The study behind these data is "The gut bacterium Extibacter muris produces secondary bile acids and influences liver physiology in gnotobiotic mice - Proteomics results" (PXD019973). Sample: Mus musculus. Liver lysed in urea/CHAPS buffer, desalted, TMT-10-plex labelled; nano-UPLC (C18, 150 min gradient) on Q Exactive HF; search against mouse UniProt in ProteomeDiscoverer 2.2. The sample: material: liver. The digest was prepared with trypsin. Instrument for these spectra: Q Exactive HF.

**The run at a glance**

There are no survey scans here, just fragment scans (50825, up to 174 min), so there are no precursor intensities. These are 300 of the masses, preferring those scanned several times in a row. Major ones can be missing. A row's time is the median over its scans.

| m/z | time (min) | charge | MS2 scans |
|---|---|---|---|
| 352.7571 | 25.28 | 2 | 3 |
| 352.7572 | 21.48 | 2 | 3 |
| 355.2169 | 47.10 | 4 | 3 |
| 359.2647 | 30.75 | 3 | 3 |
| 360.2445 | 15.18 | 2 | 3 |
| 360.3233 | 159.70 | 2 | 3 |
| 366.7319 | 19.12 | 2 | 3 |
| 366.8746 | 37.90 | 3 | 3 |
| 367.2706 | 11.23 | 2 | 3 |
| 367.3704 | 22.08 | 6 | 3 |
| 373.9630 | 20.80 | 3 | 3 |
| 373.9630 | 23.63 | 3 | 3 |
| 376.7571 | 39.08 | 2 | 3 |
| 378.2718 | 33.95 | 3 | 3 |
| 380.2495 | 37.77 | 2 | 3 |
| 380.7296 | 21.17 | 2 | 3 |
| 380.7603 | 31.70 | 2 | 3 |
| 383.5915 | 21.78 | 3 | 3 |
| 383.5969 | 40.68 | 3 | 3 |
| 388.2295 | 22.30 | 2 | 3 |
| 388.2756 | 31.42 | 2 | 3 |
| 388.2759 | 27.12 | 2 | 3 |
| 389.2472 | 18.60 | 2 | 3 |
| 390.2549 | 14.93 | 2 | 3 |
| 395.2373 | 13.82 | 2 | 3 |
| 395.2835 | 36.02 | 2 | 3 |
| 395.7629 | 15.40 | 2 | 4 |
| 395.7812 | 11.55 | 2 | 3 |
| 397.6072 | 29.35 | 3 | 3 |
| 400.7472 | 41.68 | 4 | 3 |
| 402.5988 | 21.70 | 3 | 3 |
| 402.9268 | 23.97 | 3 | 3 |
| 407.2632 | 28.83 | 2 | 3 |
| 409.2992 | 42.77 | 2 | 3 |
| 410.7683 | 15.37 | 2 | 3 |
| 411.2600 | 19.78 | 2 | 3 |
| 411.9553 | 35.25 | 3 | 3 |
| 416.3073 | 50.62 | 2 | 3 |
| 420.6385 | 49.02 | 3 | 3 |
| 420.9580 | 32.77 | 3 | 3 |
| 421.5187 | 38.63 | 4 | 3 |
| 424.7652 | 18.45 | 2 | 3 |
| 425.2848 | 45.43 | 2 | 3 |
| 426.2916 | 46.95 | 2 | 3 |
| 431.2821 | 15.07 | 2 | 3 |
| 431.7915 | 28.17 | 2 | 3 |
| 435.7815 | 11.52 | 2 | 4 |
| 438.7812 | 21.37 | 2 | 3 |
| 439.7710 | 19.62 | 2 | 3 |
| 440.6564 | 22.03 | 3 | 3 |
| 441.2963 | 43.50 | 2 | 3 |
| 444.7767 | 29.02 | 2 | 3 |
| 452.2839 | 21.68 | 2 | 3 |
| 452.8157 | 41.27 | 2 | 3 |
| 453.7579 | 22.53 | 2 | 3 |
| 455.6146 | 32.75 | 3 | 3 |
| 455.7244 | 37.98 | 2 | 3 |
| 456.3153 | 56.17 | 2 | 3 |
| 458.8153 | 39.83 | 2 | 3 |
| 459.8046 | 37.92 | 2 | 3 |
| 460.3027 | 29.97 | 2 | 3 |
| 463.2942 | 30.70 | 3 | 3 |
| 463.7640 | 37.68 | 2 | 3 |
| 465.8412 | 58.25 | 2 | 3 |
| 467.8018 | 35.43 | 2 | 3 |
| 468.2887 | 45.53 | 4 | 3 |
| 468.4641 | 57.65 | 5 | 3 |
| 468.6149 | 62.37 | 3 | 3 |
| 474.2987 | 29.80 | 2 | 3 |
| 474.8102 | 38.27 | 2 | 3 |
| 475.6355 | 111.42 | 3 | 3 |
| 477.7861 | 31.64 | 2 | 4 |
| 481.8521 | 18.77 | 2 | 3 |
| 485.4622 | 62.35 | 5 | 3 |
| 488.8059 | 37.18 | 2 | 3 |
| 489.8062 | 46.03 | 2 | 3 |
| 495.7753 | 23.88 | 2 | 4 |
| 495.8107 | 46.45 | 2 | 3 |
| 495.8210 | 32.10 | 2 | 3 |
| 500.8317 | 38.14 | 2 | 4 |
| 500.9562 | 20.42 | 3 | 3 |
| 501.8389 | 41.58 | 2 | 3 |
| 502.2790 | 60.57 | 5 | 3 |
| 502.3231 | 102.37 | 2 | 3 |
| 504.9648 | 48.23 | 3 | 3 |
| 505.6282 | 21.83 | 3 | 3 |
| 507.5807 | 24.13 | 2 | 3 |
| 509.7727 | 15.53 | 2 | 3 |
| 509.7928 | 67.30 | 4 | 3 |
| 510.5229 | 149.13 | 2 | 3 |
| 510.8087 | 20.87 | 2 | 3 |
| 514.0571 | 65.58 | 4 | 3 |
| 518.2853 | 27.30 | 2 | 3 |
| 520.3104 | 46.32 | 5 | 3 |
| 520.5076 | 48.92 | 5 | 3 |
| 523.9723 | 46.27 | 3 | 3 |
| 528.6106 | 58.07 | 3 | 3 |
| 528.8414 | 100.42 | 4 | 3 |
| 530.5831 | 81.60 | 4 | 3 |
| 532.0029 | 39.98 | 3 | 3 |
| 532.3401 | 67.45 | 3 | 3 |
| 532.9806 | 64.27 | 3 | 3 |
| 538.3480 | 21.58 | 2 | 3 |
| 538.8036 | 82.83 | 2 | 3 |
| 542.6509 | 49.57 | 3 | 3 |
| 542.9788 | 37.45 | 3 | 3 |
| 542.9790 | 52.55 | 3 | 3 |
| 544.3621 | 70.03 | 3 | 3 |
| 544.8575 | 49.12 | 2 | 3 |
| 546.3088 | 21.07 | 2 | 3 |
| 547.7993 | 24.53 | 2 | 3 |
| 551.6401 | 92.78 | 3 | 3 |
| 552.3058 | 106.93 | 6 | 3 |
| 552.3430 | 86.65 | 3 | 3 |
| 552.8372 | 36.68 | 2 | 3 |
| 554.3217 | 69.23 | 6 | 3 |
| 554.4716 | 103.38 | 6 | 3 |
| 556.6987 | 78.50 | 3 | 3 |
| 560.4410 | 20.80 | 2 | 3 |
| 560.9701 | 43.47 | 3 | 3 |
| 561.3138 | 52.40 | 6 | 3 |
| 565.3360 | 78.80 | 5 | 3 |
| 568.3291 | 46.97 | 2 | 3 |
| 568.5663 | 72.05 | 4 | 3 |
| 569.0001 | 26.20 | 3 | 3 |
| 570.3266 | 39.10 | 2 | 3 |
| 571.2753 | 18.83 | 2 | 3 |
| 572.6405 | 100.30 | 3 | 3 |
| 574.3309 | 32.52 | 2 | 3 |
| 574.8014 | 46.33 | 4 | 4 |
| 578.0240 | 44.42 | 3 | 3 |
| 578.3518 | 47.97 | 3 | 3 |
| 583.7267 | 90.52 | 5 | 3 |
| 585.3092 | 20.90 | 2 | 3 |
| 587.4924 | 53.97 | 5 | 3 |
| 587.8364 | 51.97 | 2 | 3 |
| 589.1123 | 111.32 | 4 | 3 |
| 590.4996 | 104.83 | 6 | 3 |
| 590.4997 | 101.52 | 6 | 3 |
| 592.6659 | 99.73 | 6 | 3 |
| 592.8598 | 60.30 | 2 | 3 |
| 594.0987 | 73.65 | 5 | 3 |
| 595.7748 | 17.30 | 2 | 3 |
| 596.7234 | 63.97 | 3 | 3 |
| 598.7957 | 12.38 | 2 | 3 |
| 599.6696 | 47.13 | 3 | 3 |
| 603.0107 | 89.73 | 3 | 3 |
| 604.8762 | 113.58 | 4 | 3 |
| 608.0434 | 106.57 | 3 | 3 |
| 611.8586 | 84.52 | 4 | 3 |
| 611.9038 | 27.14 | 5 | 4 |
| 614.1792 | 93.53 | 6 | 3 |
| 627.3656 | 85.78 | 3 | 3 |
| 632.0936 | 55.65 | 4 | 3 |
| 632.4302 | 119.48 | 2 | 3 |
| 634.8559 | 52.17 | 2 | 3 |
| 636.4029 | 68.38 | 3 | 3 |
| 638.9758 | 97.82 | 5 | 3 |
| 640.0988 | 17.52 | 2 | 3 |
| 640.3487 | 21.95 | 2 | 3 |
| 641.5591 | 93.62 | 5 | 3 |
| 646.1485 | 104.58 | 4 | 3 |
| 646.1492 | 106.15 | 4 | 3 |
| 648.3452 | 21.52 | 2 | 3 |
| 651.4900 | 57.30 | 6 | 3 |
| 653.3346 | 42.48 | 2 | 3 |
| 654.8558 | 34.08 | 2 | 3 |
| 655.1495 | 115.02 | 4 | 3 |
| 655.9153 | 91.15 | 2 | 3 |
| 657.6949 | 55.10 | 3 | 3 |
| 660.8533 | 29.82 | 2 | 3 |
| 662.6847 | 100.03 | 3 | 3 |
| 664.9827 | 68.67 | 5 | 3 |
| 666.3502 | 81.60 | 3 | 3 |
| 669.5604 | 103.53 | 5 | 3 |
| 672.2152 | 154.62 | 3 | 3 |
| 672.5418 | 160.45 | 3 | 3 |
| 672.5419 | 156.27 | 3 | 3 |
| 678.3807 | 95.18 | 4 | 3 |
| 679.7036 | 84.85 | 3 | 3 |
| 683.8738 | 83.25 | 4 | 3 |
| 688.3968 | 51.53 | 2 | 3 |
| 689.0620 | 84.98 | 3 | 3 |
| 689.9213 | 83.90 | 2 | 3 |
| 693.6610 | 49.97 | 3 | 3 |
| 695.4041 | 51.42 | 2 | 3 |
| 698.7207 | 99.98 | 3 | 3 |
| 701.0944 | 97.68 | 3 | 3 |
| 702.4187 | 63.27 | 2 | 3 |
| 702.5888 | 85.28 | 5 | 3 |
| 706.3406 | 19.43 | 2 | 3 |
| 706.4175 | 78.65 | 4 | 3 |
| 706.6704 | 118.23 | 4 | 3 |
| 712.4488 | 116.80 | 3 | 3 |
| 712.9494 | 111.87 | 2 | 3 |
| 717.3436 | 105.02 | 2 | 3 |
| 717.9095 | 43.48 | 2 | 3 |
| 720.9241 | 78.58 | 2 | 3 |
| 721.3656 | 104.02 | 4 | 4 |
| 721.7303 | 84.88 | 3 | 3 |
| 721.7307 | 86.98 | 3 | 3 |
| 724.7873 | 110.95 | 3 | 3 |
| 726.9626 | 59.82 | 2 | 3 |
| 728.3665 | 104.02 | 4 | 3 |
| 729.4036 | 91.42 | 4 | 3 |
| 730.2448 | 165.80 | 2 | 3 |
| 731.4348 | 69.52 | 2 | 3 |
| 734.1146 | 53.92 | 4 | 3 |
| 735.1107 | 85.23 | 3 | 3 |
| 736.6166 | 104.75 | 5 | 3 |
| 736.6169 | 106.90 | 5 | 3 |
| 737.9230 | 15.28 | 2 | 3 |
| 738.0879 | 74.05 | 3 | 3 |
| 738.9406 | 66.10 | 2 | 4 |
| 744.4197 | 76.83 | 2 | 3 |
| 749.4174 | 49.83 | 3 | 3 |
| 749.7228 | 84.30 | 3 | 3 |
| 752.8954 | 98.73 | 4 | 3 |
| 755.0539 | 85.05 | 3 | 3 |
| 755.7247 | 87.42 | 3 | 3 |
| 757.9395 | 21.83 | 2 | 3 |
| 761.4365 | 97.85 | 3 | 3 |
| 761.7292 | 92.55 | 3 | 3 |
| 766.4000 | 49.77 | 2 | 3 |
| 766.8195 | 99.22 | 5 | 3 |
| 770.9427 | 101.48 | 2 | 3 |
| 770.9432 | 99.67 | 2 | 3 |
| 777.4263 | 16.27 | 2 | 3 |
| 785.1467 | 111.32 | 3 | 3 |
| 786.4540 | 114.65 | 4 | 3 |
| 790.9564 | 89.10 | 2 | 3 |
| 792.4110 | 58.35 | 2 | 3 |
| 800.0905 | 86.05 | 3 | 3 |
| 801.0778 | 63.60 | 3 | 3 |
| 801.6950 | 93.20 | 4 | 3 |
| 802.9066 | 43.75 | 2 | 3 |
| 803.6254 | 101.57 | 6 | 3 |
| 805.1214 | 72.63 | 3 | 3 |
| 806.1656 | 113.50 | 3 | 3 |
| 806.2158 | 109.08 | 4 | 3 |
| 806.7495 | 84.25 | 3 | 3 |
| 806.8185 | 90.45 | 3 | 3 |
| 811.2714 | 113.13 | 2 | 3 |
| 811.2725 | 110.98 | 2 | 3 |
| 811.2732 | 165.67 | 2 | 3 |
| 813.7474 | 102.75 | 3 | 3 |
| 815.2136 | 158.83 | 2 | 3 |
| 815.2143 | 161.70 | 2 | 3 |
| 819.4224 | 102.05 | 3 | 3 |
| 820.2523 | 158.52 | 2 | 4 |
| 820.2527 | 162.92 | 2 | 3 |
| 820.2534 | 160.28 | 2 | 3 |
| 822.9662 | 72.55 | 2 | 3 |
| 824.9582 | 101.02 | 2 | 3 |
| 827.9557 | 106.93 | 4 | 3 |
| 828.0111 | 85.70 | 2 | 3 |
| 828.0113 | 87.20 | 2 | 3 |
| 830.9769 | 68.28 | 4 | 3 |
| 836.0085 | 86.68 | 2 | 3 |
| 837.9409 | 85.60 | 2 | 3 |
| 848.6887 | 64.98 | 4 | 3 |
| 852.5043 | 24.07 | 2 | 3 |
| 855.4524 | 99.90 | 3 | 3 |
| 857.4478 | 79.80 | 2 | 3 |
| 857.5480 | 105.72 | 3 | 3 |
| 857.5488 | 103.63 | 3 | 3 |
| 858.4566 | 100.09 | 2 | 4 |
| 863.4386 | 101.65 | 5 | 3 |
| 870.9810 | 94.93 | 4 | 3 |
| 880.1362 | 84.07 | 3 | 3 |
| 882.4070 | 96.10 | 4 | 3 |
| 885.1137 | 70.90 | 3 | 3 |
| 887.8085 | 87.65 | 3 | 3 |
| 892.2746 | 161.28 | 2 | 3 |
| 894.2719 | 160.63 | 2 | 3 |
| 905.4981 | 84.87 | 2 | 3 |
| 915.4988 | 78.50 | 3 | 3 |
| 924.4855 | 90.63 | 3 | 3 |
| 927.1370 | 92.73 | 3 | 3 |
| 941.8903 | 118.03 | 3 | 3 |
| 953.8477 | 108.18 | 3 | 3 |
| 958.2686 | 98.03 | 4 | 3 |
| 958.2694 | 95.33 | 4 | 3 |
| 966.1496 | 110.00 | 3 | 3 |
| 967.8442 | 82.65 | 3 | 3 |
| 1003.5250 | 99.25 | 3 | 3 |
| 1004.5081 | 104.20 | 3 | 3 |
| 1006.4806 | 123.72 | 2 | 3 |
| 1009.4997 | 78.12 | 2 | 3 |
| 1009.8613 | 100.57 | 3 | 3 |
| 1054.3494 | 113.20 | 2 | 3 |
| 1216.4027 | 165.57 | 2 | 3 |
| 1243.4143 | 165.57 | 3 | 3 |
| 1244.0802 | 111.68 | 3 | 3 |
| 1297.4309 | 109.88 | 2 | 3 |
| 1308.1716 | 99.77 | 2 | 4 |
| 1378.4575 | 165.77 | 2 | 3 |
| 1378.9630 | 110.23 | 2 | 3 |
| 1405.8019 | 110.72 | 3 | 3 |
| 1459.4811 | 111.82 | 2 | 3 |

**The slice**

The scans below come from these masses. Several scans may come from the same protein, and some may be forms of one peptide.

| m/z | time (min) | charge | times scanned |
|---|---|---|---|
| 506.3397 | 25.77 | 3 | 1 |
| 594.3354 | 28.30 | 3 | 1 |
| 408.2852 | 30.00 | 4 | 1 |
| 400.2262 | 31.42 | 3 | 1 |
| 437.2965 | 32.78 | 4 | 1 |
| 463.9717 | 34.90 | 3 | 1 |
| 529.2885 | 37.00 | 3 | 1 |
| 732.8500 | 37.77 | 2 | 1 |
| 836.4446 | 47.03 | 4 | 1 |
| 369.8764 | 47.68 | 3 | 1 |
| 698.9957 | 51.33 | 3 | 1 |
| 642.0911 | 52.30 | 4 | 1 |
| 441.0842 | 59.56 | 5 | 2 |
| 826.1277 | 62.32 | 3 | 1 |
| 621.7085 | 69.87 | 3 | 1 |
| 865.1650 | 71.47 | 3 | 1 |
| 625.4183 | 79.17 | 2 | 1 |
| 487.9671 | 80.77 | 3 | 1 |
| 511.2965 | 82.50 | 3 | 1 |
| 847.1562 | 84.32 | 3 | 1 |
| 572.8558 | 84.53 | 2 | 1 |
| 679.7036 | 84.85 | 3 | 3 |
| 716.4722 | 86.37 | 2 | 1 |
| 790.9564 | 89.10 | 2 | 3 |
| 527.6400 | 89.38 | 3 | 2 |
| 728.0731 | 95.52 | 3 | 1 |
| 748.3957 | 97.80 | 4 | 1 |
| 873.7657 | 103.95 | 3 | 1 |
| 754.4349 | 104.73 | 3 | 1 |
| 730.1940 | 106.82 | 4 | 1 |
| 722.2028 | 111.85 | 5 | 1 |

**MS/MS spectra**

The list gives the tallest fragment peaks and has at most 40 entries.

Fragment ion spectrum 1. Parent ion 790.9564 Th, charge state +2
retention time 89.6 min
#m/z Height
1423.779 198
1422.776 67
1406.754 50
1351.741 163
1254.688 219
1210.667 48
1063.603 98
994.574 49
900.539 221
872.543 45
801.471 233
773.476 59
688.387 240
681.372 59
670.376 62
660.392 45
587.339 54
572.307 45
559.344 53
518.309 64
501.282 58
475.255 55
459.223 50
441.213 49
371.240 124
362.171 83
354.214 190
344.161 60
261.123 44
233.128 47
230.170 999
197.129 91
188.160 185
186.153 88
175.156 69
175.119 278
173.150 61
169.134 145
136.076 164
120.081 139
Interpreted peaks:
120.08 → imm F
136.08 → imm Y
169.13 → internal PV-CO
175.12 → y1
197.13 → internal PV
230.17 → whole tag
233.13 → internal PY-CO
261.12 → internal PY
344.16 → internal PYT-H2O
354.21 → y3-NH3
362.17 → internal PYT
371.24 → y3
475.26 → internal PYTI
501.28 → y4-NH3
518.31 → y4
559.34 → a3
587.34 → b3
660.39 → a4
670.38 → b4-H2O
681.37 → y5
688.39 → b4
773.48 → a5
801.47 → b5
872.54 → a6
900.54 → b6
994.57 → y8
1063.60 → b7
1210.67 → b8
1254.69 → y10
Assignment: (+229.16)-PPYTIVYFPVR (high, 99%)
Source protein: Glutathione S-transferase P 1 (Gstp1, P19157)

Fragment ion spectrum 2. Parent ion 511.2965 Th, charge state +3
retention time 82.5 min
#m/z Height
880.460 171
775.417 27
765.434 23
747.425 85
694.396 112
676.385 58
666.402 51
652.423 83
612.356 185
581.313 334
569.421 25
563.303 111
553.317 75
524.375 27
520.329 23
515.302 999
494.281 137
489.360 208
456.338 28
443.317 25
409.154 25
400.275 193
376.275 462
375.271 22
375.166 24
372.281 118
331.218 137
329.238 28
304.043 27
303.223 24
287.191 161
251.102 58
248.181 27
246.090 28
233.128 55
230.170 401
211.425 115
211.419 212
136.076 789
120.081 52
Interpreted peaks:
136.08 → imm Y
230.17 → whole tag
251.10 → internal YS
303.22 → a1
331.22 → b1
376.28 → y1
489.36 → y2
494.28 → b2
553.32 → a3
563.30 → b3-H2O
581.31 → b3
652.42 → y3
666.40 → a4
676.39 → b4-H2O
694.40 → b4
747.43 → b5-H2O
765.43 → b5
880.46 → b6
Assignment: (+229.16)-TYSLADYLK(+229.16) (high, 99%)
Source protein: Dipeptidyl peptidase 4 (Dpp4, P28843)

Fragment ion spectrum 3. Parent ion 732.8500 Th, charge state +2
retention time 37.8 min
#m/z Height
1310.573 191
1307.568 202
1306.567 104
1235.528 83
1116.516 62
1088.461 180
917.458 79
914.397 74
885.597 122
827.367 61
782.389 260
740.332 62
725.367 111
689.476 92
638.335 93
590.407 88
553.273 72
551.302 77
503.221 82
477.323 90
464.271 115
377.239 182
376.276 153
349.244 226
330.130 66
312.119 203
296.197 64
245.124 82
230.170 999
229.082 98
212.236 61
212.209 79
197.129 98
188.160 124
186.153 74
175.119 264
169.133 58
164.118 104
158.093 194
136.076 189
Interpreted peaks:
136.08 → imm Y
158.09 → y1-NH3
175.12 → y1
230.17 → whole tag
245.12 → y2-NH3
349.24 → a1
377.24 → b1
464.27 → b2
503.22 → y6-NH3
551.30 → b3
638.34 → b4
725.37 → b5
740.33 → y8
782.39 → b6
827.37 → y9
914.40 → y10
1088.46 → y12
1116.52 → b10
Assignment: (+229.16)-FSSSSGYGGGSSR (high, 99%)
Source protein: Keratin, type I cytoskeletal 9 (KRT9, P35527, Homo sapiens) (or a close relative), a common contaminant

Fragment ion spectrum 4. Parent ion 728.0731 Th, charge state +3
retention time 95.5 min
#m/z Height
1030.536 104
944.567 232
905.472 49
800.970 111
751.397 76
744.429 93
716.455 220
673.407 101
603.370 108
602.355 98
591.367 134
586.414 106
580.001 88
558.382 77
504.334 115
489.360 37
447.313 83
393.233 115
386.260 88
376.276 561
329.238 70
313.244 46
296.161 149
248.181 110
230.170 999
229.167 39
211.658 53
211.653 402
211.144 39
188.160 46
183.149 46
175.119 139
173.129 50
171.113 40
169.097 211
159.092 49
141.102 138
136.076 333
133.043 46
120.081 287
Interpreted peaks:
133.04 → imm C(cam)
136.08 → imm Y
230.17 → whole tag
376.28 → y1
393.23 → b1
504.33 → y2
591.37 → y3
603.37 → b3
716.46 → b4
751.40 → y4
905.47 → y6
944.57 → b6
Assignment: (+229.16)-YPLLLDVYAGPC(+57.02)SQK(+229.16) (high, 99%)
Source protein: Dipeptidyl peptidase 4 (Dpp4, P28843)

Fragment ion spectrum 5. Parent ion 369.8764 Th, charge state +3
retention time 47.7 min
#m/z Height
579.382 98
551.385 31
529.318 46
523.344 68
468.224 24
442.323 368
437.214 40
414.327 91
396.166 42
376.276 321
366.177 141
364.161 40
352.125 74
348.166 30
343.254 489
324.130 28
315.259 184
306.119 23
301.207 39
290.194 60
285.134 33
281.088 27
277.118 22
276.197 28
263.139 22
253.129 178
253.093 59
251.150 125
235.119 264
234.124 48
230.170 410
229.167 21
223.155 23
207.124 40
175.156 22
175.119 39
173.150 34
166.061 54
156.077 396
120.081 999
Interpreted peaks:
120.08 → imm F
156.08 → y1
230.17 → whole tag
235.12 → y2-H2O
253.13 → y2
277.12 → internal FE
285.13 → internal HF
290.19 → b3++
315.26 → a1
343.25 → b1
364.16 → y3-H2O
414.33 → a2
442.32 → b2
551.39 → a3
579.38 → b3
Assignment: (+229.16)-LVHFEPH (fairly high, 90%)
Source protein: Mitochondrial amidoxime-reducing component 1 (Mtarc1, Q9CW42)

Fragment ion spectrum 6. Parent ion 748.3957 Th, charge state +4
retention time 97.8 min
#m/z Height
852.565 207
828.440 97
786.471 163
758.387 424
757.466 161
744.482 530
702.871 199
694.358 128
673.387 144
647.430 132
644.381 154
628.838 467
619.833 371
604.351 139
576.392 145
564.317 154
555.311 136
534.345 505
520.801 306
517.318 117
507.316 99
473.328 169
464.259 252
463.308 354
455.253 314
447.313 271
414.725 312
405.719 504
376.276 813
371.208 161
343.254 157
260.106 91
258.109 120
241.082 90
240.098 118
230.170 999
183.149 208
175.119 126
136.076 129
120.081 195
Interpreted peaks:
230.17 → whole tag
240.10 → internal EQ-H2O
258.11 → internal EQ
260.11 → internal MQ
371.21 → b5++
376.28 → y1
405.72 → b6-H2O++
414.73 → b6++
447.31 → y2
455.25 → b7-H2O++
464.26 → b7++
517.32 → b3
520.80 → b8++
534.35 → y3
555.31 → b9-H2O++
564.32 → b9++
604.35 → b4
619.83 → b10-H2O++
628.84 → b10++
647.43 → y4
694.36 → b11++
744.48 → y5
758.39 → b12++
828.44 → b6
Assignment: (+229.16)-SSISHSVLSEMQMIEQETPLSAK(+229.16) (high, 99%)
Source protein: ADP-ribosylation factor GTPase-activating protein 2 (Arfgap2, Q99K28)

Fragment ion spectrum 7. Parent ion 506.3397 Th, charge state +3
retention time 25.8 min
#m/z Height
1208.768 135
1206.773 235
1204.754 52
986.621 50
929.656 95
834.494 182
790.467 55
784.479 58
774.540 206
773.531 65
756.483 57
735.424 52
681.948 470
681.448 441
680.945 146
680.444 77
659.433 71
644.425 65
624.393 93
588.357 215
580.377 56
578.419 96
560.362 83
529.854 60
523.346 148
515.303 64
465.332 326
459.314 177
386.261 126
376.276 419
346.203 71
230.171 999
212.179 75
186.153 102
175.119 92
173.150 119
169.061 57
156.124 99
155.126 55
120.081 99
Interpreted peaks:
230.17 → whole tag
376.28 → y1
459.31 → b2
465.33 → y4++
529.85 → y5++
560.36 → a3
588.36 → b3
756.48 → a5
784.48 → b5
929.66 → y4
Assignment: TK(+229.16)EPVK(+229.16)K(+229.16) (fairly high, 95%)
Source protein: Heterogeneous nuclear ribonucleoprotein D0 (Hnrnpd, Q60668)

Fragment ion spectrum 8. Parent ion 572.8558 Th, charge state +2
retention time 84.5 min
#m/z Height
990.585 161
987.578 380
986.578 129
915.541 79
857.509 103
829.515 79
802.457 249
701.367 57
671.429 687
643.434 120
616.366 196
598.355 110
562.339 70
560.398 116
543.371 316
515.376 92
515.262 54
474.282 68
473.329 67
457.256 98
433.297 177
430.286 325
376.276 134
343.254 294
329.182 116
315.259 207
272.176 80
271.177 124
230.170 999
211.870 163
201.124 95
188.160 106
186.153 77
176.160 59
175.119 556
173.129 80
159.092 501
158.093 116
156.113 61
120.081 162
Interpreted peaks:
158.09 → y1-NH3
159.09 → imm W
173.13 → internal SL-CO
175.12 → y1
201.12 → internal SL
230.17 → whole tag
271.18 → y2-NH3
315.26 → a1
329.18 → internal SLQ
343.25 → b1
430.29 → b2
457.26 → y3-NH3
474.28 → y3
515.26 → internal SLQW
515.38 → a3
543.37 → b3
643.43 → a4
671.43 → b4
802.46 → y6
829.52 → a5
857.51 → b5
Assignment: (+229.16)-ISLQWLR (high, 99%)
Source protein: Dipeptidyl peptidase 4 (Dpp4, P28843)

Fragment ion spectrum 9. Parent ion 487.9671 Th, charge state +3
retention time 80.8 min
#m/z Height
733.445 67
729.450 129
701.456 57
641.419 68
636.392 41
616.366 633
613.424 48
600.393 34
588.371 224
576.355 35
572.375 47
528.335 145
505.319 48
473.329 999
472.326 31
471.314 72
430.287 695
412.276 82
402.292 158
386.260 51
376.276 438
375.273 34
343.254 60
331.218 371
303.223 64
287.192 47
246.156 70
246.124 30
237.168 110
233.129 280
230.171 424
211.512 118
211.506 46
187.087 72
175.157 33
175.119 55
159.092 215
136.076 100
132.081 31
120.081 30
Interpreted peaks:
136.08 → imm Y
159.09 → imm W
230.17 → whole tag
237.17 → y2++
303.22 → a1
331.22 → b1
376.28 → y1
402.29 → a2
412.28 → b2-H2O
430.29 → b2
473.33 → y2
588.37 → a3
616.37 → b3
636.39 → y3
701.46 → a4
729.45 → b4
733.45 → y4
Assignment: (+229.16)-TVWIPYPK(+229.16) (high, 99%)
Source protein: Dipeptidyl peptidase 4 (Dpp4, P28843)

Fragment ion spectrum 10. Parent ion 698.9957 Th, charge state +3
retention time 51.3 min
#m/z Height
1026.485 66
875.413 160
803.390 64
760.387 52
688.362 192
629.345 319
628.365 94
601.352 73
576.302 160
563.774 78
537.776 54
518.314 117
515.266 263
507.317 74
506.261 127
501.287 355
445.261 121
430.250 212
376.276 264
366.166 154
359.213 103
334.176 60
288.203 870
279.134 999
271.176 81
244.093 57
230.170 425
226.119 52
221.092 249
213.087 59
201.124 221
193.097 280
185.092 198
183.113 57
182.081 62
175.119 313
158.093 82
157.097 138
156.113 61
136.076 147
Interpreted peaks:
230.17 → whole tag
376.28 → y1
445.26 → b2
507.32 → y2
576.30 → b3
Assignment: (+229.16)-SQMPQ(+0.98)EAPDDSGDMK(+229.16) (very low, 30%)
Source protein: Ankycorbin (Rai14, Q9EP71), if the peptide is right

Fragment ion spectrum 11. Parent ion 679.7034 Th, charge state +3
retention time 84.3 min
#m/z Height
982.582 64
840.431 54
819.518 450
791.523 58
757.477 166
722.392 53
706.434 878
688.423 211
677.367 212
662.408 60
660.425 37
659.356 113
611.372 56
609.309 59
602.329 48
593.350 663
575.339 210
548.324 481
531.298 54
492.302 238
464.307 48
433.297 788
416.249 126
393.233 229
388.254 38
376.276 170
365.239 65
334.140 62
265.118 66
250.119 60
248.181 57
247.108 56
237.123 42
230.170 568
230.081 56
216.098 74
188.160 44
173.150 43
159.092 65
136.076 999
Interpreted peaks:
136.08 → imm Y
216.10 → internal TN
230.17 → whole tag
237.12 → internal YT-CO
247.11 → internal YT-H2O
265.12 → internal YT
365.24 → a1
376.28 → y1
393.23 → b1
433.30 → y2
464.31 → a2
492.30 → b2
531.30 → y3-NH3
548.32 → y3
575.34 → b3-H2O
593.35 → b3
659.36 → y4-H2O
677.37 → y4
688.42 → b4-H2O
706.43 → b4
791.52 → a5
819.52 → b5
840.43 → y5
982.58 → b6
Assignment: (+229.16)-YVTLIYTNYEN(+0.98)GK(+229.16) (high, 99%)
Source protein: Glutathione S-transferase P 1 (Gstp1, P19157)

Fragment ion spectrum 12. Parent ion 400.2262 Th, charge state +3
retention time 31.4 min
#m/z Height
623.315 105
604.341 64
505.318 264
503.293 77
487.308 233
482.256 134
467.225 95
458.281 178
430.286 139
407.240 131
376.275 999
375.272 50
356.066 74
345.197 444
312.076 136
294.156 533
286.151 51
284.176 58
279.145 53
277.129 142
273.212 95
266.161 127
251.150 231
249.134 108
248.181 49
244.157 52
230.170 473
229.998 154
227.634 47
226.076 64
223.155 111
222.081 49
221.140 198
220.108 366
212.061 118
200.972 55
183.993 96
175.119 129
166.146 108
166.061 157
Interpreted peaks:
175.12 → y1
230.17 → whole tag
286.15 → y2-NH3
345.20 → b1
430.29 → a2
458.28 → b2
503.29 → y4
604.34 → y5
Assignment: (+229.16)-DLHTSIQR (fairly high, 90%)
Source protein: Apolipoprotein A-V (Apoa5, Q8C7G5)

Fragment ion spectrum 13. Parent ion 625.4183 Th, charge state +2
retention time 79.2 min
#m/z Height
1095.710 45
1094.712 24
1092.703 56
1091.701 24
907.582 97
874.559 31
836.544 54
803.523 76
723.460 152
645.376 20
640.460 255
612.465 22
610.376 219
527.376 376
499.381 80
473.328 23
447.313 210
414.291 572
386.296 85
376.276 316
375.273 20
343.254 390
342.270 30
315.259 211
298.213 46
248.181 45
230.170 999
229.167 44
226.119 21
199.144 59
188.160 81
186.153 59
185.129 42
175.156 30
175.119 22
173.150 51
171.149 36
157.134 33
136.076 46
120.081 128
Interpreted peaks:
136.08 → imm Y
157.13 → internal AI-CO
185.13 → internal AI
230.17 → whole tag
298.21 → internal AIL
315.26 → a1
343.25 → b1
376.28 → y1
386.30 → a2
414.29 → b2
447.31 → y2
499.38 → a3
527.38 → b3
610.38 → y3
612.47 → a4
640.46 → b4
723.46 → y4
803.52 → b5
836.54 → y5
874.56 → b6
907.58 → y6
Assignment: (+229.16)-LAILYAK(+229.16) (high, 99%)
Source protein: Hsc70-interacting protein (St13, Q99L47)

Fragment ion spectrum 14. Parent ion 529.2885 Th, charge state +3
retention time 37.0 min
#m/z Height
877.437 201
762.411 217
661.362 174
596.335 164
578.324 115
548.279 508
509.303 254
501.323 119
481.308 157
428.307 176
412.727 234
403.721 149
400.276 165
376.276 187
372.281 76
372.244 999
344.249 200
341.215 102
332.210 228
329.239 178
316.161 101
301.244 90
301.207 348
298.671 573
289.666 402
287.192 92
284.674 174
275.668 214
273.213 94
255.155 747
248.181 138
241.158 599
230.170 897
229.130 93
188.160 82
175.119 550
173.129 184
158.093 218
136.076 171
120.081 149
Interpreted peaks:
158.09 → y1-NH3
175.12 → y1
229.13 → y2-NH3
230.17 → whole tag
255.16 → b3++
273.21 → a1
289.67 → b4-H2O++
298.67 → b4++
301.21 → b1
316.16 → y3-NH3
344.25 → a2
372.24 → b2
403.72 → b6-H2O++
412.73 → b6++
481.31 → a3
509.30 → b3
548.28 → y6
578.32 → b4-H2O
596.34 → b4
661.36 → y7
762.41 → y8
877.44 → y9
Assignment: (+229.16)-AAHSIDTLGSASAR (high, 99%)
Source protein: Acyl-CoA dehydrogenase family member 11 (Acad11, Q80XL6)

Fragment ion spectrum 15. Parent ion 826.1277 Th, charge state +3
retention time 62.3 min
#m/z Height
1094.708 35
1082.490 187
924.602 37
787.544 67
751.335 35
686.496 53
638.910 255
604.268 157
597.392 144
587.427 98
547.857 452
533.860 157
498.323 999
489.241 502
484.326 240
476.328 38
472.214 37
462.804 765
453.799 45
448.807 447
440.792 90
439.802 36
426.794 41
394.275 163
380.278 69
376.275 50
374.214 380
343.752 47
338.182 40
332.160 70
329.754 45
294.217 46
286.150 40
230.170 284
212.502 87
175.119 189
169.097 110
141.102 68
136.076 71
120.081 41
Interpreted peaks: none
Assignment: unidentified

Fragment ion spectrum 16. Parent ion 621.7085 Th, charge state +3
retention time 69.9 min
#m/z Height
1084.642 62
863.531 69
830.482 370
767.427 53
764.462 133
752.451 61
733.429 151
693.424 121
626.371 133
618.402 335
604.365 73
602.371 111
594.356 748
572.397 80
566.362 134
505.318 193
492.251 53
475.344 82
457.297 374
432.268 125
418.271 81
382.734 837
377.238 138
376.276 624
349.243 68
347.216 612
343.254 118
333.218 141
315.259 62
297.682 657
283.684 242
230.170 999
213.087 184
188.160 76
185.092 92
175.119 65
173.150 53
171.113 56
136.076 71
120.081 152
Interpreted peaks:
171.11 → internal VA
185.09 → internal PD-CO
213.09 → internal PD
230.17 → whole tag
297.68 → b3++
315.26 → a1
343.25 → b1
347.22 → b4++
376.28 → y1
382.73 → b5++
432.27 → b6++
457.30 → b2
505.32 → y2
566.36 → a3
594.36 → b3
618.40 → y3
693.42 → b4
733.43 → y4
764.46 → b5
830.48 → y5
863.53 → b6
Assignment: (+229.16)-LNHVAVAVPDLEK(+229.16) (high, 99%)
Source protein: Methylmalonyl-CoA epimerase, mitochondrial (Mcee, Q9D1I5)

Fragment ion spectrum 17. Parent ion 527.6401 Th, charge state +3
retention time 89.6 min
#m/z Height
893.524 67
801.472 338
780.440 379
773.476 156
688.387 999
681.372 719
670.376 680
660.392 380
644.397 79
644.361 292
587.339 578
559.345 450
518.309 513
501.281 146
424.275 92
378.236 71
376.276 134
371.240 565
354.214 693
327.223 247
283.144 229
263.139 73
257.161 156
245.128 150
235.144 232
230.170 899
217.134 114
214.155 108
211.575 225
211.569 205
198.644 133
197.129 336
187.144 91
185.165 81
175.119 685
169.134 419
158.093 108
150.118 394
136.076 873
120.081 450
The same neutral mass as scan 1, in a different charge state and at about the same time. The peaks in common include scan 1's b3, b4, b5, y1, y3, y4 and y5.
Interpreted peaks:
120.08 → imm F
136.08 → imm Y
158.09 → y1-NH3
169.13 → internal PV-CO
175.12 → y1
197.13 → internal PV
217.13 → internal FP-CO
230.17 → whole tag
235.14 → internal VY-CO
245.13 → internal FP
257.16 → y2-NH3
263.14 → internal VY
327.22 → b1
354.21 → y3-NH3
371.24 → y3
424.28 → b2
501.28 → y4-NH3
518.31 → y4
559.35 → a3
587.34 → b3
660.39 → a4
670.38 → b4-H2O
681.37 → y5
688.39 → b4
773.48 → a5
780.44 → y6
801.47 → b5
893.52 → y7
Assignment: (+229.16)-PPYTIVYFPVR (high, 99%)
Source protein: Glutathione S-transferase P 1 (Gstp1, P19157)

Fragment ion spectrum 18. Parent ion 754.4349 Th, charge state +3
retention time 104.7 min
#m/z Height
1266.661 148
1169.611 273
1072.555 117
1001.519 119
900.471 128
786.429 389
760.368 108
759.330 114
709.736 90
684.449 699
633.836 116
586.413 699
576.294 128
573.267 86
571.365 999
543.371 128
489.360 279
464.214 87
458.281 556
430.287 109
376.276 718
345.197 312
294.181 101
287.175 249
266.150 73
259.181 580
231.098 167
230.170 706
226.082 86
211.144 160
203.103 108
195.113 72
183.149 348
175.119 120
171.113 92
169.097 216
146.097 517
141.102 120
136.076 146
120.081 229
Interpreted peaks:
141.10 → internal PA-CO
169.10 → internal PA
175.12 → y1
183.15 → internal LP-CO
195.11 → internal PP
211.14 → internal LP
230.17 → whole tag
266.15 → internal PPA
345.20 → b1
430.29 → a2
458.28 → b2
543.37 → a3
571.37 → b3
576.29 → y4
633.84 → y11++
684.45 → b4
786.43 → y6
900.47 → y7
1001.52 → y8
1072.56 → y9
1169.61 → y10
1266.66 → y11
Assignment: (+229.16)-DLLLPITPPATNPLLQC(+57.02)R (high, 99%)
Source protein: Mitochondrial amidoxime-reducing component 1 (Mtarc1, Q9CW42)

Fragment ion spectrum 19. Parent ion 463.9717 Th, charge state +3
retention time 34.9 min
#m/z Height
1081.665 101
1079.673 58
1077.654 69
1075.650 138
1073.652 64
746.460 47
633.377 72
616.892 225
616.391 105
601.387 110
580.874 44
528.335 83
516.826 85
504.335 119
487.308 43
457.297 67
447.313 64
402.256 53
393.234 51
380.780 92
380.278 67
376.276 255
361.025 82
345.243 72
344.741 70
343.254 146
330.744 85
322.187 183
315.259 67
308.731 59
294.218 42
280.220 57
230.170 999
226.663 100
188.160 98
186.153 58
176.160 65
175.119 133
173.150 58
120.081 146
Interpreted peaks:
230.17 → whole tag
294.22 → b1++
376.28 → y1
487.31 → y2-H2O
633.38 → y4
746.46 → y5
Assignment: (+229.16)-K(+229.16)GLGAQ(+0.98)K(+229.16) (very low, 25%)
Source protein: ADP-ribosylation factor GTPase-activating protein 2 (Arfgap2, Q99K28), if the peptide is right

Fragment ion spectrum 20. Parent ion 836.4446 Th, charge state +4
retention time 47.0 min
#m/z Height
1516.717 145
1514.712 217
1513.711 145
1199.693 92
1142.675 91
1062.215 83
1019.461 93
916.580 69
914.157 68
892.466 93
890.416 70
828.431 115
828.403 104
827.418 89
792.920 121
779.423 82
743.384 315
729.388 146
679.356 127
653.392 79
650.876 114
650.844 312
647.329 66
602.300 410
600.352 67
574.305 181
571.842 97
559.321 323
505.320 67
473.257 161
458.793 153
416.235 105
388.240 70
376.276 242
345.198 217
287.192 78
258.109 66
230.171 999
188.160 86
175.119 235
Interpreted peaks:
175.12 → y1
230.17 → whole tag
258.11 → internal QE
345.20 → b1
458.79 → y6++
473.26 → b2
559.32 → y5
571.84 → y8++
574.31 → a3
600.35 → y9++
602.30 → b3
650.84 → b7++
650.88 → y10++
679.36 → b8++
743.38 → b9++
792.92 → b10++
828.40 → b5
828.43 → b11++
892.47 → b12++
914.16 → y21+++
916.58 → y6
1142.68 → y8
1199.69 → y9
Assignment: (+229.16)-DQEPEK(+229.16)DGQVAQEETGPEK(+229.16)PSVTR via the M+1 peak (high, 99%)
Source protein: Cell death regulator Aven (Aven, Q9D9K3)

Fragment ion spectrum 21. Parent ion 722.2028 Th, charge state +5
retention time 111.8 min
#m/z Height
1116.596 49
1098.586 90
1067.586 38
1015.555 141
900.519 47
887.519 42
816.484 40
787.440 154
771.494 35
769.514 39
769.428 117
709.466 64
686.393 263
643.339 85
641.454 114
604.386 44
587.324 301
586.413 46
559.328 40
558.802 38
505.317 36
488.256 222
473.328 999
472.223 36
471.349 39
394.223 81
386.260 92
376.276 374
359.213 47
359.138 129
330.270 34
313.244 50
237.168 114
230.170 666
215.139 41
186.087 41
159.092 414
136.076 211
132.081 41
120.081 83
Interpreted peaks:
136.08 → imm Y
159.09 → imm W
186.09 → internal QG
215.14 → internal TI
230.17 → whole tag
237.17 → y2++
359.14 → internal PTC(+57.02)
359.21 → b1
376.28 → y1
471.35 → internal LK(+229.16)
472.22 → internal PTC(+57.02)L
473.33 → y2
488.26 → b2
559.33 → a3
586.41 → y3
587.32 → b3
641.45 → internal GLLK(+229.16)
686.39 → b4
769.43 → b5-H2O
771.49 → y5
787.44 → b5
900.52 → b6
1015.56 → b7
1098.59 → b8-H2O
1116.60 → b8
Assignment: (+229.16)-EEVVTIDTWMQGLLK(+229.16)PTC(+57.02)LYGQLPK(+229.16) (high, 99%)
Source protein: Glutathione S-transferase P 1 (Gstp1, P19157) (or a close relative)

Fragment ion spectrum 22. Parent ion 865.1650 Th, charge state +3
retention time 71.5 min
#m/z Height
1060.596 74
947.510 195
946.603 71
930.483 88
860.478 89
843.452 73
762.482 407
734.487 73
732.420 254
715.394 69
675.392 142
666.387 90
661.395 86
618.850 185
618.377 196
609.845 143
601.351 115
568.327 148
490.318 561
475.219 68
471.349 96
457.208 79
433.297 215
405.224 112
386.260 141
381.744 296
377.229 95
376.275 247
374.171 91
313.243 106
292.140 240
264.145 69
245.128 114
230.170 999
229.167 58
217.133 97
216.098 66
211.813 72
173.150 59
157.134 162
Interpreted peaks:
157.13 → a2
230.17 → whole tag
292.14 → internal PGH
374.17 → internal PFE
376.28 → y1
405.22 → internal LPGH
433.30 → y2
475.22 → internal PFET
490.32 → y3
601.35 → y4-NH3
618.38 → y4
715.39 → y5-NH3
732.42 → y5
762.48 → internal PGHLK(+229.16)
843.45 → y6-NH3
860.48 → y6
930.48 → y7-NH3
946.60 → b7
947.51 → y7
1060.60 → y8
Assignment: ALPGHLK(+229.16)PFETLLSQNQGGK(+229.16) (fairly high, 90%)
Source protein: Glutathione S-transferase P 1 (Gstp1, P19157) (or a close relative)

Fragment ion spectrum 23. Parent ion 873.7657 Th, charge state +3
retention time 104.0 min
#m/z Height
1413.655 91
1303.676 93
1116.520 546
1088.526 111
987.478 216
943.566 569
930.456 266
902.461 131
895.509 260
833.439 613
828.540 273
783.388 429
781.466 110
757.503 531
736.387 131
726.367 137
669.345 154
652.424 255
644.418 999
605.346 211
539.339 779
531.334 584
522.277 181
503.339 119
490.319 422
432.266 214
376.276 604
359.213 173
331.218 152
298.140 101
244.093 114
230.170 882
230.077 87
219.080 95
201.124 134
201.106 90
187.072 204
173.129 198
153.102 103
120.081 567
Interpreted peaks:
120.08 → imm F
173.13 → internal SI-CO
187.07 → internal GE
201.12 → internal SI
230.08 → internal DN
230.17 → whole tag
331.22 → a1
359.21 → b1
376.28 → y1
490.32 → y2
522.28 → b2
605.35 → y3
669.35 → b3
726.37 → b4
736.39 → y4
783.39 → b5
833.44 → y5
902.46 → a6
930.46 → b6
987.48 → b7
1088.53 → a8
1116.52 → b8
1413.66 → b11-H2O
Assignment: (+229.16)-EYFGGFGEVESIELPMDNK(+229.16) (fairly high, 90%)
Source protein: Heterogeneous nuclear ribonucleoprotein D0 (Hnrnpd, Q60668)

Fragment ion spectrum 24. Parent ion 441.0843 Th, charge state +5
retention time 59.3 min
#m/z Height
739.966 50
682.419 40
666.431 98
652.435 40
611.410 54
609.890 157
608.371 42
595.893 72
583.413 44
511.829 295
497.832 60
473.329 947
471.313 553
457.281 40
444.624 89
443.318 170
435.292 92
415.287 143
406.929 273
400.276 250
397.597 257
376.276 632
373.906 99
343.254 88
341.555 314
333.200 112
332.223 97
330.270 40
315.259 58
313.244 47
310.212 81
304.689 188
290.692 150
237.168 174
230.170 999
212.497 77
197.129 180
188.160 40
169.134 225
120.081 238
Interpreted peaks:
120.08 → imm F
169.13 → internal PV-CO
197.13 → internal PV
230.17 → whole tag
237.17 → y2++
304.69 → b4++
310.21 → internal PVI
315.26 → a1
333.20 → b5++
341.56 → b6+++
343.25 → b1
373.91 → b7+++
376.28 → y1
400.28 → b2
406.93 → b8+++
415.29 → internal GK(+229.16)
443.32 → a3
444.62 → b9+++
457.28 → internal PVIF
471.31 → b3
473.33 → y2
511.83 → b6++
608.37 → b4
609.89 → b8++
611.41 → internal GK(+229.16)PV
666.43 → b9++
739.97 → b10++
Assignment: (+229.16)-IGAHGK(+229.16)PVIFLHPK(+229.16) (high, 99%)
Source protein: Methylmalonyl-CoA epimerase, mitochondrial (Mcee, Q9D1I5)

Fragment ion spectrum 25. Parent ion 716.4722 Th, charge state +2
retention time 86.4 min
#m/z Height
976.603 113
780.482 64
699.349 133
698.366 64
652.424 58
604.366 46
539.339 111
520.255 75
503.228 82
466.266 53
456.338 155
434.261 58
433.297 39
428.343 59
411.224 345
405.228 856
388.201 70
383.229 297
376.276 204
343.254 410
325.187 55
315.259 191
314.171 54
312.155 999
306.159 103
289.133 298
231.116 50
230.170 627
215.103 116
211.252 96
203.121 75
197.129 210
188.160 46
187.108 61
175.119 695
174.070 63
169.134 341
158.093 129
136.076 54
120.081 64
Interpreted peaks:
136.08 → imm Y
230.17 → whole tag
315.26 → a1
343.25 → b1
376.28 → y1
428.34 → a2
456.34 → b2
539.34 → y2
652.42 → y3
780.48 → y5
976.60 → y7
Assignment: (+229.16)-LLPVGALYK(+229.16) (high, 99%)
Source protein: 6-pyruvoyl tetrahydrobiopterin synthase (Pts, Q9R1Z7)

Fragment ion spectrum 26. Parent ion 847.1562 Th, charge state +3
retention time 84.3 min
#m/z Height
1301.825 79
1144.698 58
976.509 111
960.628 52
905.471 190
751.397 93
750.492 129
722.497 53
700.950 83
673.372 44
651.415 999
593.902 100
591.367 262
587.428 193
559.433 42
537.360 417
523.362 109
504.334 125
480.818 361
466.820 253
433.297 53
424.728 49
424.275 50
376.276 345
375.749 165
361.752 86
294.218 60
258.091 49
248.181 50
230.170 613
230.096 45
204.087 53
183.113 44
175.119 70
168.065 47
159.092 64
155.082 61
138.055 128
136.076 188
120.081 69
Relative to scan 4, the neutral mass is about 357.25 Da heavier. The peaks in common include that scan's y1, y2, y3, y4 and y6. Moved by the same mass: scan 4's b1 to 750.49 (b2 here), b3 to 960.63 (b4 here), b6 to 1301.83 (b7 here).
Interpreted peaks:
136.08 → imm Y
155.08 → internal GP
230.10 → internal PC(+57.02)-CO
230.17 → whole tag
258.09 → internal PC(+57.02)
294.22 → b1++
375.75 → b2++
376.28 → y1
424.28 → b3++
424.73 → y5++
480.82 → b4++
504.33 → y2
537.36 → b5++
559.43 → a1
587.43 → b1
591.37 → y3
593.90 → b6++
651.42 → b7++
700.95 → b8++
722.50 → a2
750.49 → b2
751.40 → y4
905.47 → y6
960.63 → b4
976.51 → y7
1301.83 → b7
Assignment: (+229.16)-K(+229.16)YPLLLDVYAGPC(+57.02)SQK(+229.16) (high, 99%)
Source protein: Dipeptidyl peptidase 4 (Dpp4, P28843)

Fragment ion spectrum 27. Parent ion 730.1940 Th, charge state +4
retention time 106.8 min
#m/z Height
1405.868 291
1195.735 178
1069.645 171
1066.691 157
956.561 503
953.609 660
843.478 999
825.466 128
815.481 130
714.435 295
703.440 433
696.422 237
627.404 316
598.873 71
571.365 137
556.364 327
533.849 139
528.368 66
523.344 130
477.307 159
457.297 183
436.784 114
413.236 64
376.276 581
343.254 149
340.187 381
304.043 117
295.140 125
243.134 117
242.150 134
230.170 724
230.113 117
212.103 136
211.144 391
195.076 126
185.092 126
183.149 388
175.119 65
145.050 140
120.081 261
Interpreted peaks:
175.12 → y1
183.15 → internal IP-CO
211.14 → internal IP
212.10 → internal QT-H2O
230.11 → internal QT
230.17 → whole tag
242.15 → internal IQ
243.13 → internal EL
340.19 → internal PLE
343.25 → b1
413.24 → internal TTIP
457.30 → b2
477.31 → y6++
528.37 → a3
533.85 → y7++
556.36 → b3
627.40 → b4
696.42 → b5-H2O
703.44 → y10++
714.44 → b5
815.48 → a6
825.47 → b6-H2O
843.48 → b6
953.61 → y6
956.56 → b7
1066.69 → y7
1069.65 → b8
1195.74 → y8
1405.87 → y10
Assignment: (+229.16)-LNVASELIQTTIPLELPQVK(+229.16)PR (high, 99%)
Source protein: Cell death regulator Aven (Aven, Q9D9K3)

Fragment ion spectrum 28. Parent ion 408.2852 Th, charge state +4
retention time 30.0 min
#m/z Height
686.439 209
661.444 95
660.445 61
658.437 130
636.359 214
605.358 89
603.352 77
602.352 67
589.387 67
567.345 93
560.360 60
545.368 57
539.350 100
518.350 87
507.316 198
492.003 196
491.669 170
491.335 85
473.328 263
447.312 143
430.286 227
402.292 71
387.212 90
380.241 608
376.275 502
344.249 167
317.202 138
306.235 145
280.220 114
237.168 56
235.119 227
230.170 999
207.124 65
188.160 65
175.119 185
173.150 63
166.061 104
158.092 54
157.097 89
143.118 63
Interpreted peaks:
230.17 → whole tag
376.28 → y1
430.29 → y2-NH3
447.31 → y2
518.35 → y3
589.39 → y4
686.44 → y5
Assignment: (+229.16)-K(+229.16)K(+229.16)PAAAK(+229.16) (high, 99%)
Source protein: ADP-ribosylation factor GTPase-activating protein 2 (Arfgap2, Q99K28)

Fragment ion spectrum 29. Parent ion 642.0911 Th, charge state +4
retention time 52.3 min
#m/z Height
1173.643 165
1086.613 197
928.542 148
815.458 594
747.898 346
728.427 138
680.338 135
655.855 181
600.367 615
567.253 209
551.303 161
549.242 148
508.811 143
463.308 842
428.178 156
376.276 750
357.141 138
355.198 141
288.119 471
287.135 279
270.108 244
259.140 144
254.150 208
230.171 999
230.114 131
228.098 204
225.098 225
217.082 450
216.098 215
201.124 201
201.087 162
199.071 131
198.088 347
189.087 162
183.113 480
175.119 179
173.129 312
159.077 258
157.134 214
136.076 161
Interpreted peaks:
159.08 → internal SA
173.13 → a2
183.11 → b2-H2O
189.09 → internal SE-CO
198.09 → internal SQ-H2O
199.07 → internal SE-H2O
201.09 → internal EA
201.12 → b2
216.10 → internal SQ
217.08 → internal SE
225.10 → internal SH
230.11 → internal SAA
230.17 → whole tag
254.15 → b3-H2O
270.11 → internal ASE-H2O
287.14 → internal GSAA
288.12 → internal ASE
376.28 → y1
463.31 → y2
567.25 → internal PSHSSA
600.37 → y3
655.86 → y10++
728.43 → y4
747.90 → y12++
815.46 → y5
928.54 → y6
1086.61 → y8
1173.64 → y9
Assignment: LSASEALGSAALPSHSSAISQHSK(+229.16) (fairly high, 90%)
Source protein: Alpha-ketoglutarate dehydrogenase component 4 (Kgd4, Q9CQX8)

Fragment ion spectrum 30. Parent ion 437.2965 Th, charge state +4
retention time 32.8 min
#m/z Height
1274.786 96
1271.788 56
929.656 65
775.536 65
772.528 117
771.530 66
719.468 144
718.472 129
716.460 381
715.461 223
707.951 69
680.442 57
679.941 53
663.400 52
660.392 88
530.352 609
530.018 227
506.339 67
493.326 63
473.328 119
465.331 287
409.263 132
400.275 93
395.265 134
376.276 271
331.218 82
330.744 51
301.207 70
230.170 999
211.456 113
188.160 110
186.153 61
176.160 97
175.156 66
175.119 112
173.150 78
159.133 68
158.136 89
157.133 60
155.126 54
Relative to scan 7, this peptide measures about 229.16 Da heavier. Shared peaks include scan 7's y1, y4 and y4++.
Interpreted peaks:
230.17 → whole tag
331.22 → b1
376.28 → y1
409.26 → b3++
465.33 → y4++
929.66 → y4
Assignment: (+229.16)-TK(+229.16)EPVK(+229.16)K(+229.16) (fairly high, 90%)
Source protein: Heterogeneous nuclear ribonucleoprotein D0 (Hnrnpd, Q60668)

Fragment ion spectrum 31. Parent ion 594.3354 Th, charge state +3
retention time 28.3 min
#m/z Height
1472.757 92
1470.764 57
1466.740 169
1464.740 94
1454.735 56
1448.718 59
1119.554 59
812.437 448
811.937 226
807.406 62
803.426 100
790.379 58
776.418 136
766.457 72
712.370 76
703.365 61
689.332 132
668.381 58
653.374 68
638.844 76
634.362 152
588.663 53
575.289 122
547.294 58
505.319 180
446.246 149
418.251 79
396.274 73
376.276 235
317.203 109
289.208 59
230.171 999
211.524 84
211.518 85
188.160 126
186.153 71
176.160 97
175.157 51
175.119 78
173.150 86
Interpreted peaks:
230.17 → whole tag
289.21 → a1
317.20 → b1
376.28 → y1
418.25 → a2
446.25 → b2
505.32 → y2
547.29 → a3
575.29 → b3
588.66 → prec-NH3+++
634.36 → y3
638.84 → b7++
668.38 → y7++
689.33 → b4
703.37 → b8++
790.38 → b5
Assignment: (+229.16)-SEENTK(+229.16)EEK(+229.16) (high, 99%)
Source protein: Hsc70-interacting protein (St13, Q99L47)

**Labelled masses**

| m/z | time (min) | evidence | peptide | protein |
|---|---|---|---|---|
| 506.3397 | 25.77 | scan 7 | TK(+229.16)EPVK(+229.16)K(+229.16) | Hnrnpd |
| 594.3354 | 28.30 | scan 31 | (+229.16)-SEENTK(+229.16)EEK(+229.16) | St13 |
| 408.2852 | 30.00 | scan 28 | (+229.16)-K(+229.16)K(+229.16)PAAAK(+229.16) | Arfgap2 |
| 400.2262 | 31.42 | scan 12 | (+229.16)-DLHTSIQR | Apoa5 |
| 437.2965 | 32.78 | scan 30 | (+229.16)-TK(+229.16)EPVK(+229.16)K(+229.16) | Hnrnpd |
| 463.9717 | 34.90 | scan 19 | (+229.16)-K(+229.16)GLGAQ(+0.98)K(+229.16) (only a guess) | Arfgap2, if the peptide is right |
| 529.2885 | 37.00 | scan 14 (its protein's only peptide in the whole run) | (+229.16)-AAHSIDTLGSASAR | Acad11 (rests on one peptide) |
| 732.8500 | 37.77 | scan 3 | (+229.16)-FSSSSGYGGGSSR | KRT9 of Homo sapiens (or a close relative), a contaminant |
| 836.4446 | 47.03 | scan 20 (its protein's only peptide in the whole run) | (+229.16)-DQEPEK(+229.16)DGQVAQEETGPEK(+229.16)PSVTR via the M+1 peak | Aven (rests on one peptide) |
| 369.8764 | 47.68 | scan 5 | (+229.16)-LVHFEPH | Mtarc1 |
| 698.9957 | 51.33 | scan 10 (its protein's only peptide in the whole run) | (+229.16)-SQMPQ(+0.98)EAPDDSGDMK(+229.16) (only a guess) | Rai14, if the peptide is right (rests on one peptide) |
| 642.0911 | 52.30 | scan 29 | LSASEALGSAALPSHSSAISQHSK(+229.16) | Kgd4 |
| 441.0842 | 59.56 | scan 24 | (+229.16)-IGAHGK(+229.16)PVIFLHPK(+229.16) | Mcee |
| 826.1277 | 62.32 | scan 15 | not assigned | - |
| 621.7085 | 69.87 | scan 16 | (+229.16)-LNHVAVAVPDLEK(+229.16) | Mcee |
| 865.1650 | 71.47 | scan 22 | ALPGHLK(+229.16)PFETLLSQNQGGK(+229.16) | Gstp1 (or a close relative) |
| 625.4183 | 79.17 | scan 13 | (+229.16)-LAILYAK(+229.16) | St13 |
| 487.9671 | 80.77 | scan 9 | (+229.16)-TVWIPYPK(+229.16) | Dpp4 |
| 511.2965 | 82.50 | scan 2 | (+229.16)-TYSLADYLK(+229.16) | Dpp4 |
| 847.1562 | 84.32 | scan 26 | (+229.16)-K(+229.16)YPLLLDVYAGPC(+57.02)SQK(+229.16) | Dpp4 |
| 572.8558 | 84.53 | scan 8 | (+229.16)-ISLQWLR | Dpp4 |
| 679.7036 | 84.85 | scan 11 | (+229.16)-YVTLIYTNYEN(+0.98)GK(+229.16) | Gstp1 |
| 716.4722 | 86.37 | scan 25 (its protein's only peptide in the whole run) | (+229.16)-LLPVGALYK(+229.16) | Pts (rests on one peptide) |
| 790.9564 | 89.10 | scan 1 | (+229.16)-PPYTIVYFPVR | Gstp1 |
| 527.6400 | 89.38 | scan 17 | (+229.16)-PPYTIVYFPVR | Gstp1 |
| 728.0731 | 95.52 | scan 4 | (+229.16)-YPLLLDVYAGPC(+57.02)SQK(+229.16) | Dpp4 |
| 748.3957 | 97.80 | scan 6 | (+229.16)-SSISHSVLSEMQMIEQETPLSAK(+229.16) | Arfgap2 |
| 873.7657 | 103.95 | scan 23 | (+229.16)-EYFGGFGEVESIELPMDNK(+229.16) | Hnrnpd |
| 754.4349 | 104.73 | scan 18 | (+229.16)-DLLLPITPPATNPLLQC(+57.02)R | Mtarc1 |
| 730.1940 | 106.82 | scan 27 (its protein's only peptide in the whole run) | (+229.16)-LNVASELIQTTIPLELPQVK(+229.16)PR | Aven (rests on one peptide) |
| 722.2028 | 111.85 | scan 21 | (+229.16)-EEVVTIDTWMQGLLK(+229.16)PTC(+57.02)LYGQLPK(+229.16) | Gstp1 (or a close relative) |

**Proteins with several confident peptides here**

- Scans 1, 11, 17, 21 and 22: 4 peptides of Glutathione S-transferase P 1 (Gstp1, P19157). These scans cover residues 2-12, 31-55, 104-116 and 122-141 of its 210 residues. 2 of the peptides could also come from a close relative.
- Scans 2, 4, 8, 9 and 26: 5 peptides of Dipeptidyl peptidase 4 (Dpp4, P28843). These scans cover residues 40-48, 245-252, 305-311 and 533-548 of its 760 residues.
- Scans 5 and 18: 2 peptides of Mitochondrial amidoxime-reducing component 1 (Mtarc1, Q9CW42). These scans cover residues 136-153 and 183-189 of its 340 residues.
- Scans 6 and 28: 2 peptides of ADP-ribosylation factor GTPase-activating protein 2 (Arfgap2, Q99K28). These scans cover residues 215-221 and 313-335 of its 520 residues. Scan 19 may belong here too.
- Scans 7, 23 and 30: 2 peptides of Heterogeneous nuclear ribonucleoprotein D0 (Hnrnpd, Q60668). These scans cover residues 177-183 and 200-218 of its 355 residues.
- Scans 13 and 31: 2 peptides of Hsc70-interacting protein (St13, Q99L47). These scans cover residues 51-59 and 146-152 of its 371 residues.
- Scans 16 and 24: 2 peptides of Methylmalonyl-CoA epimerase, mitochondrial (Mcee, Q9D1I5). These scans cover residues 50-62 and 153-166 of its 178 residues.
- Scans 20 and 27: 2 peptides of Cell death regulator Aven (Aven, Q9D9K3). These scans cover residues 184-205 and 290-313 of its 342 residues.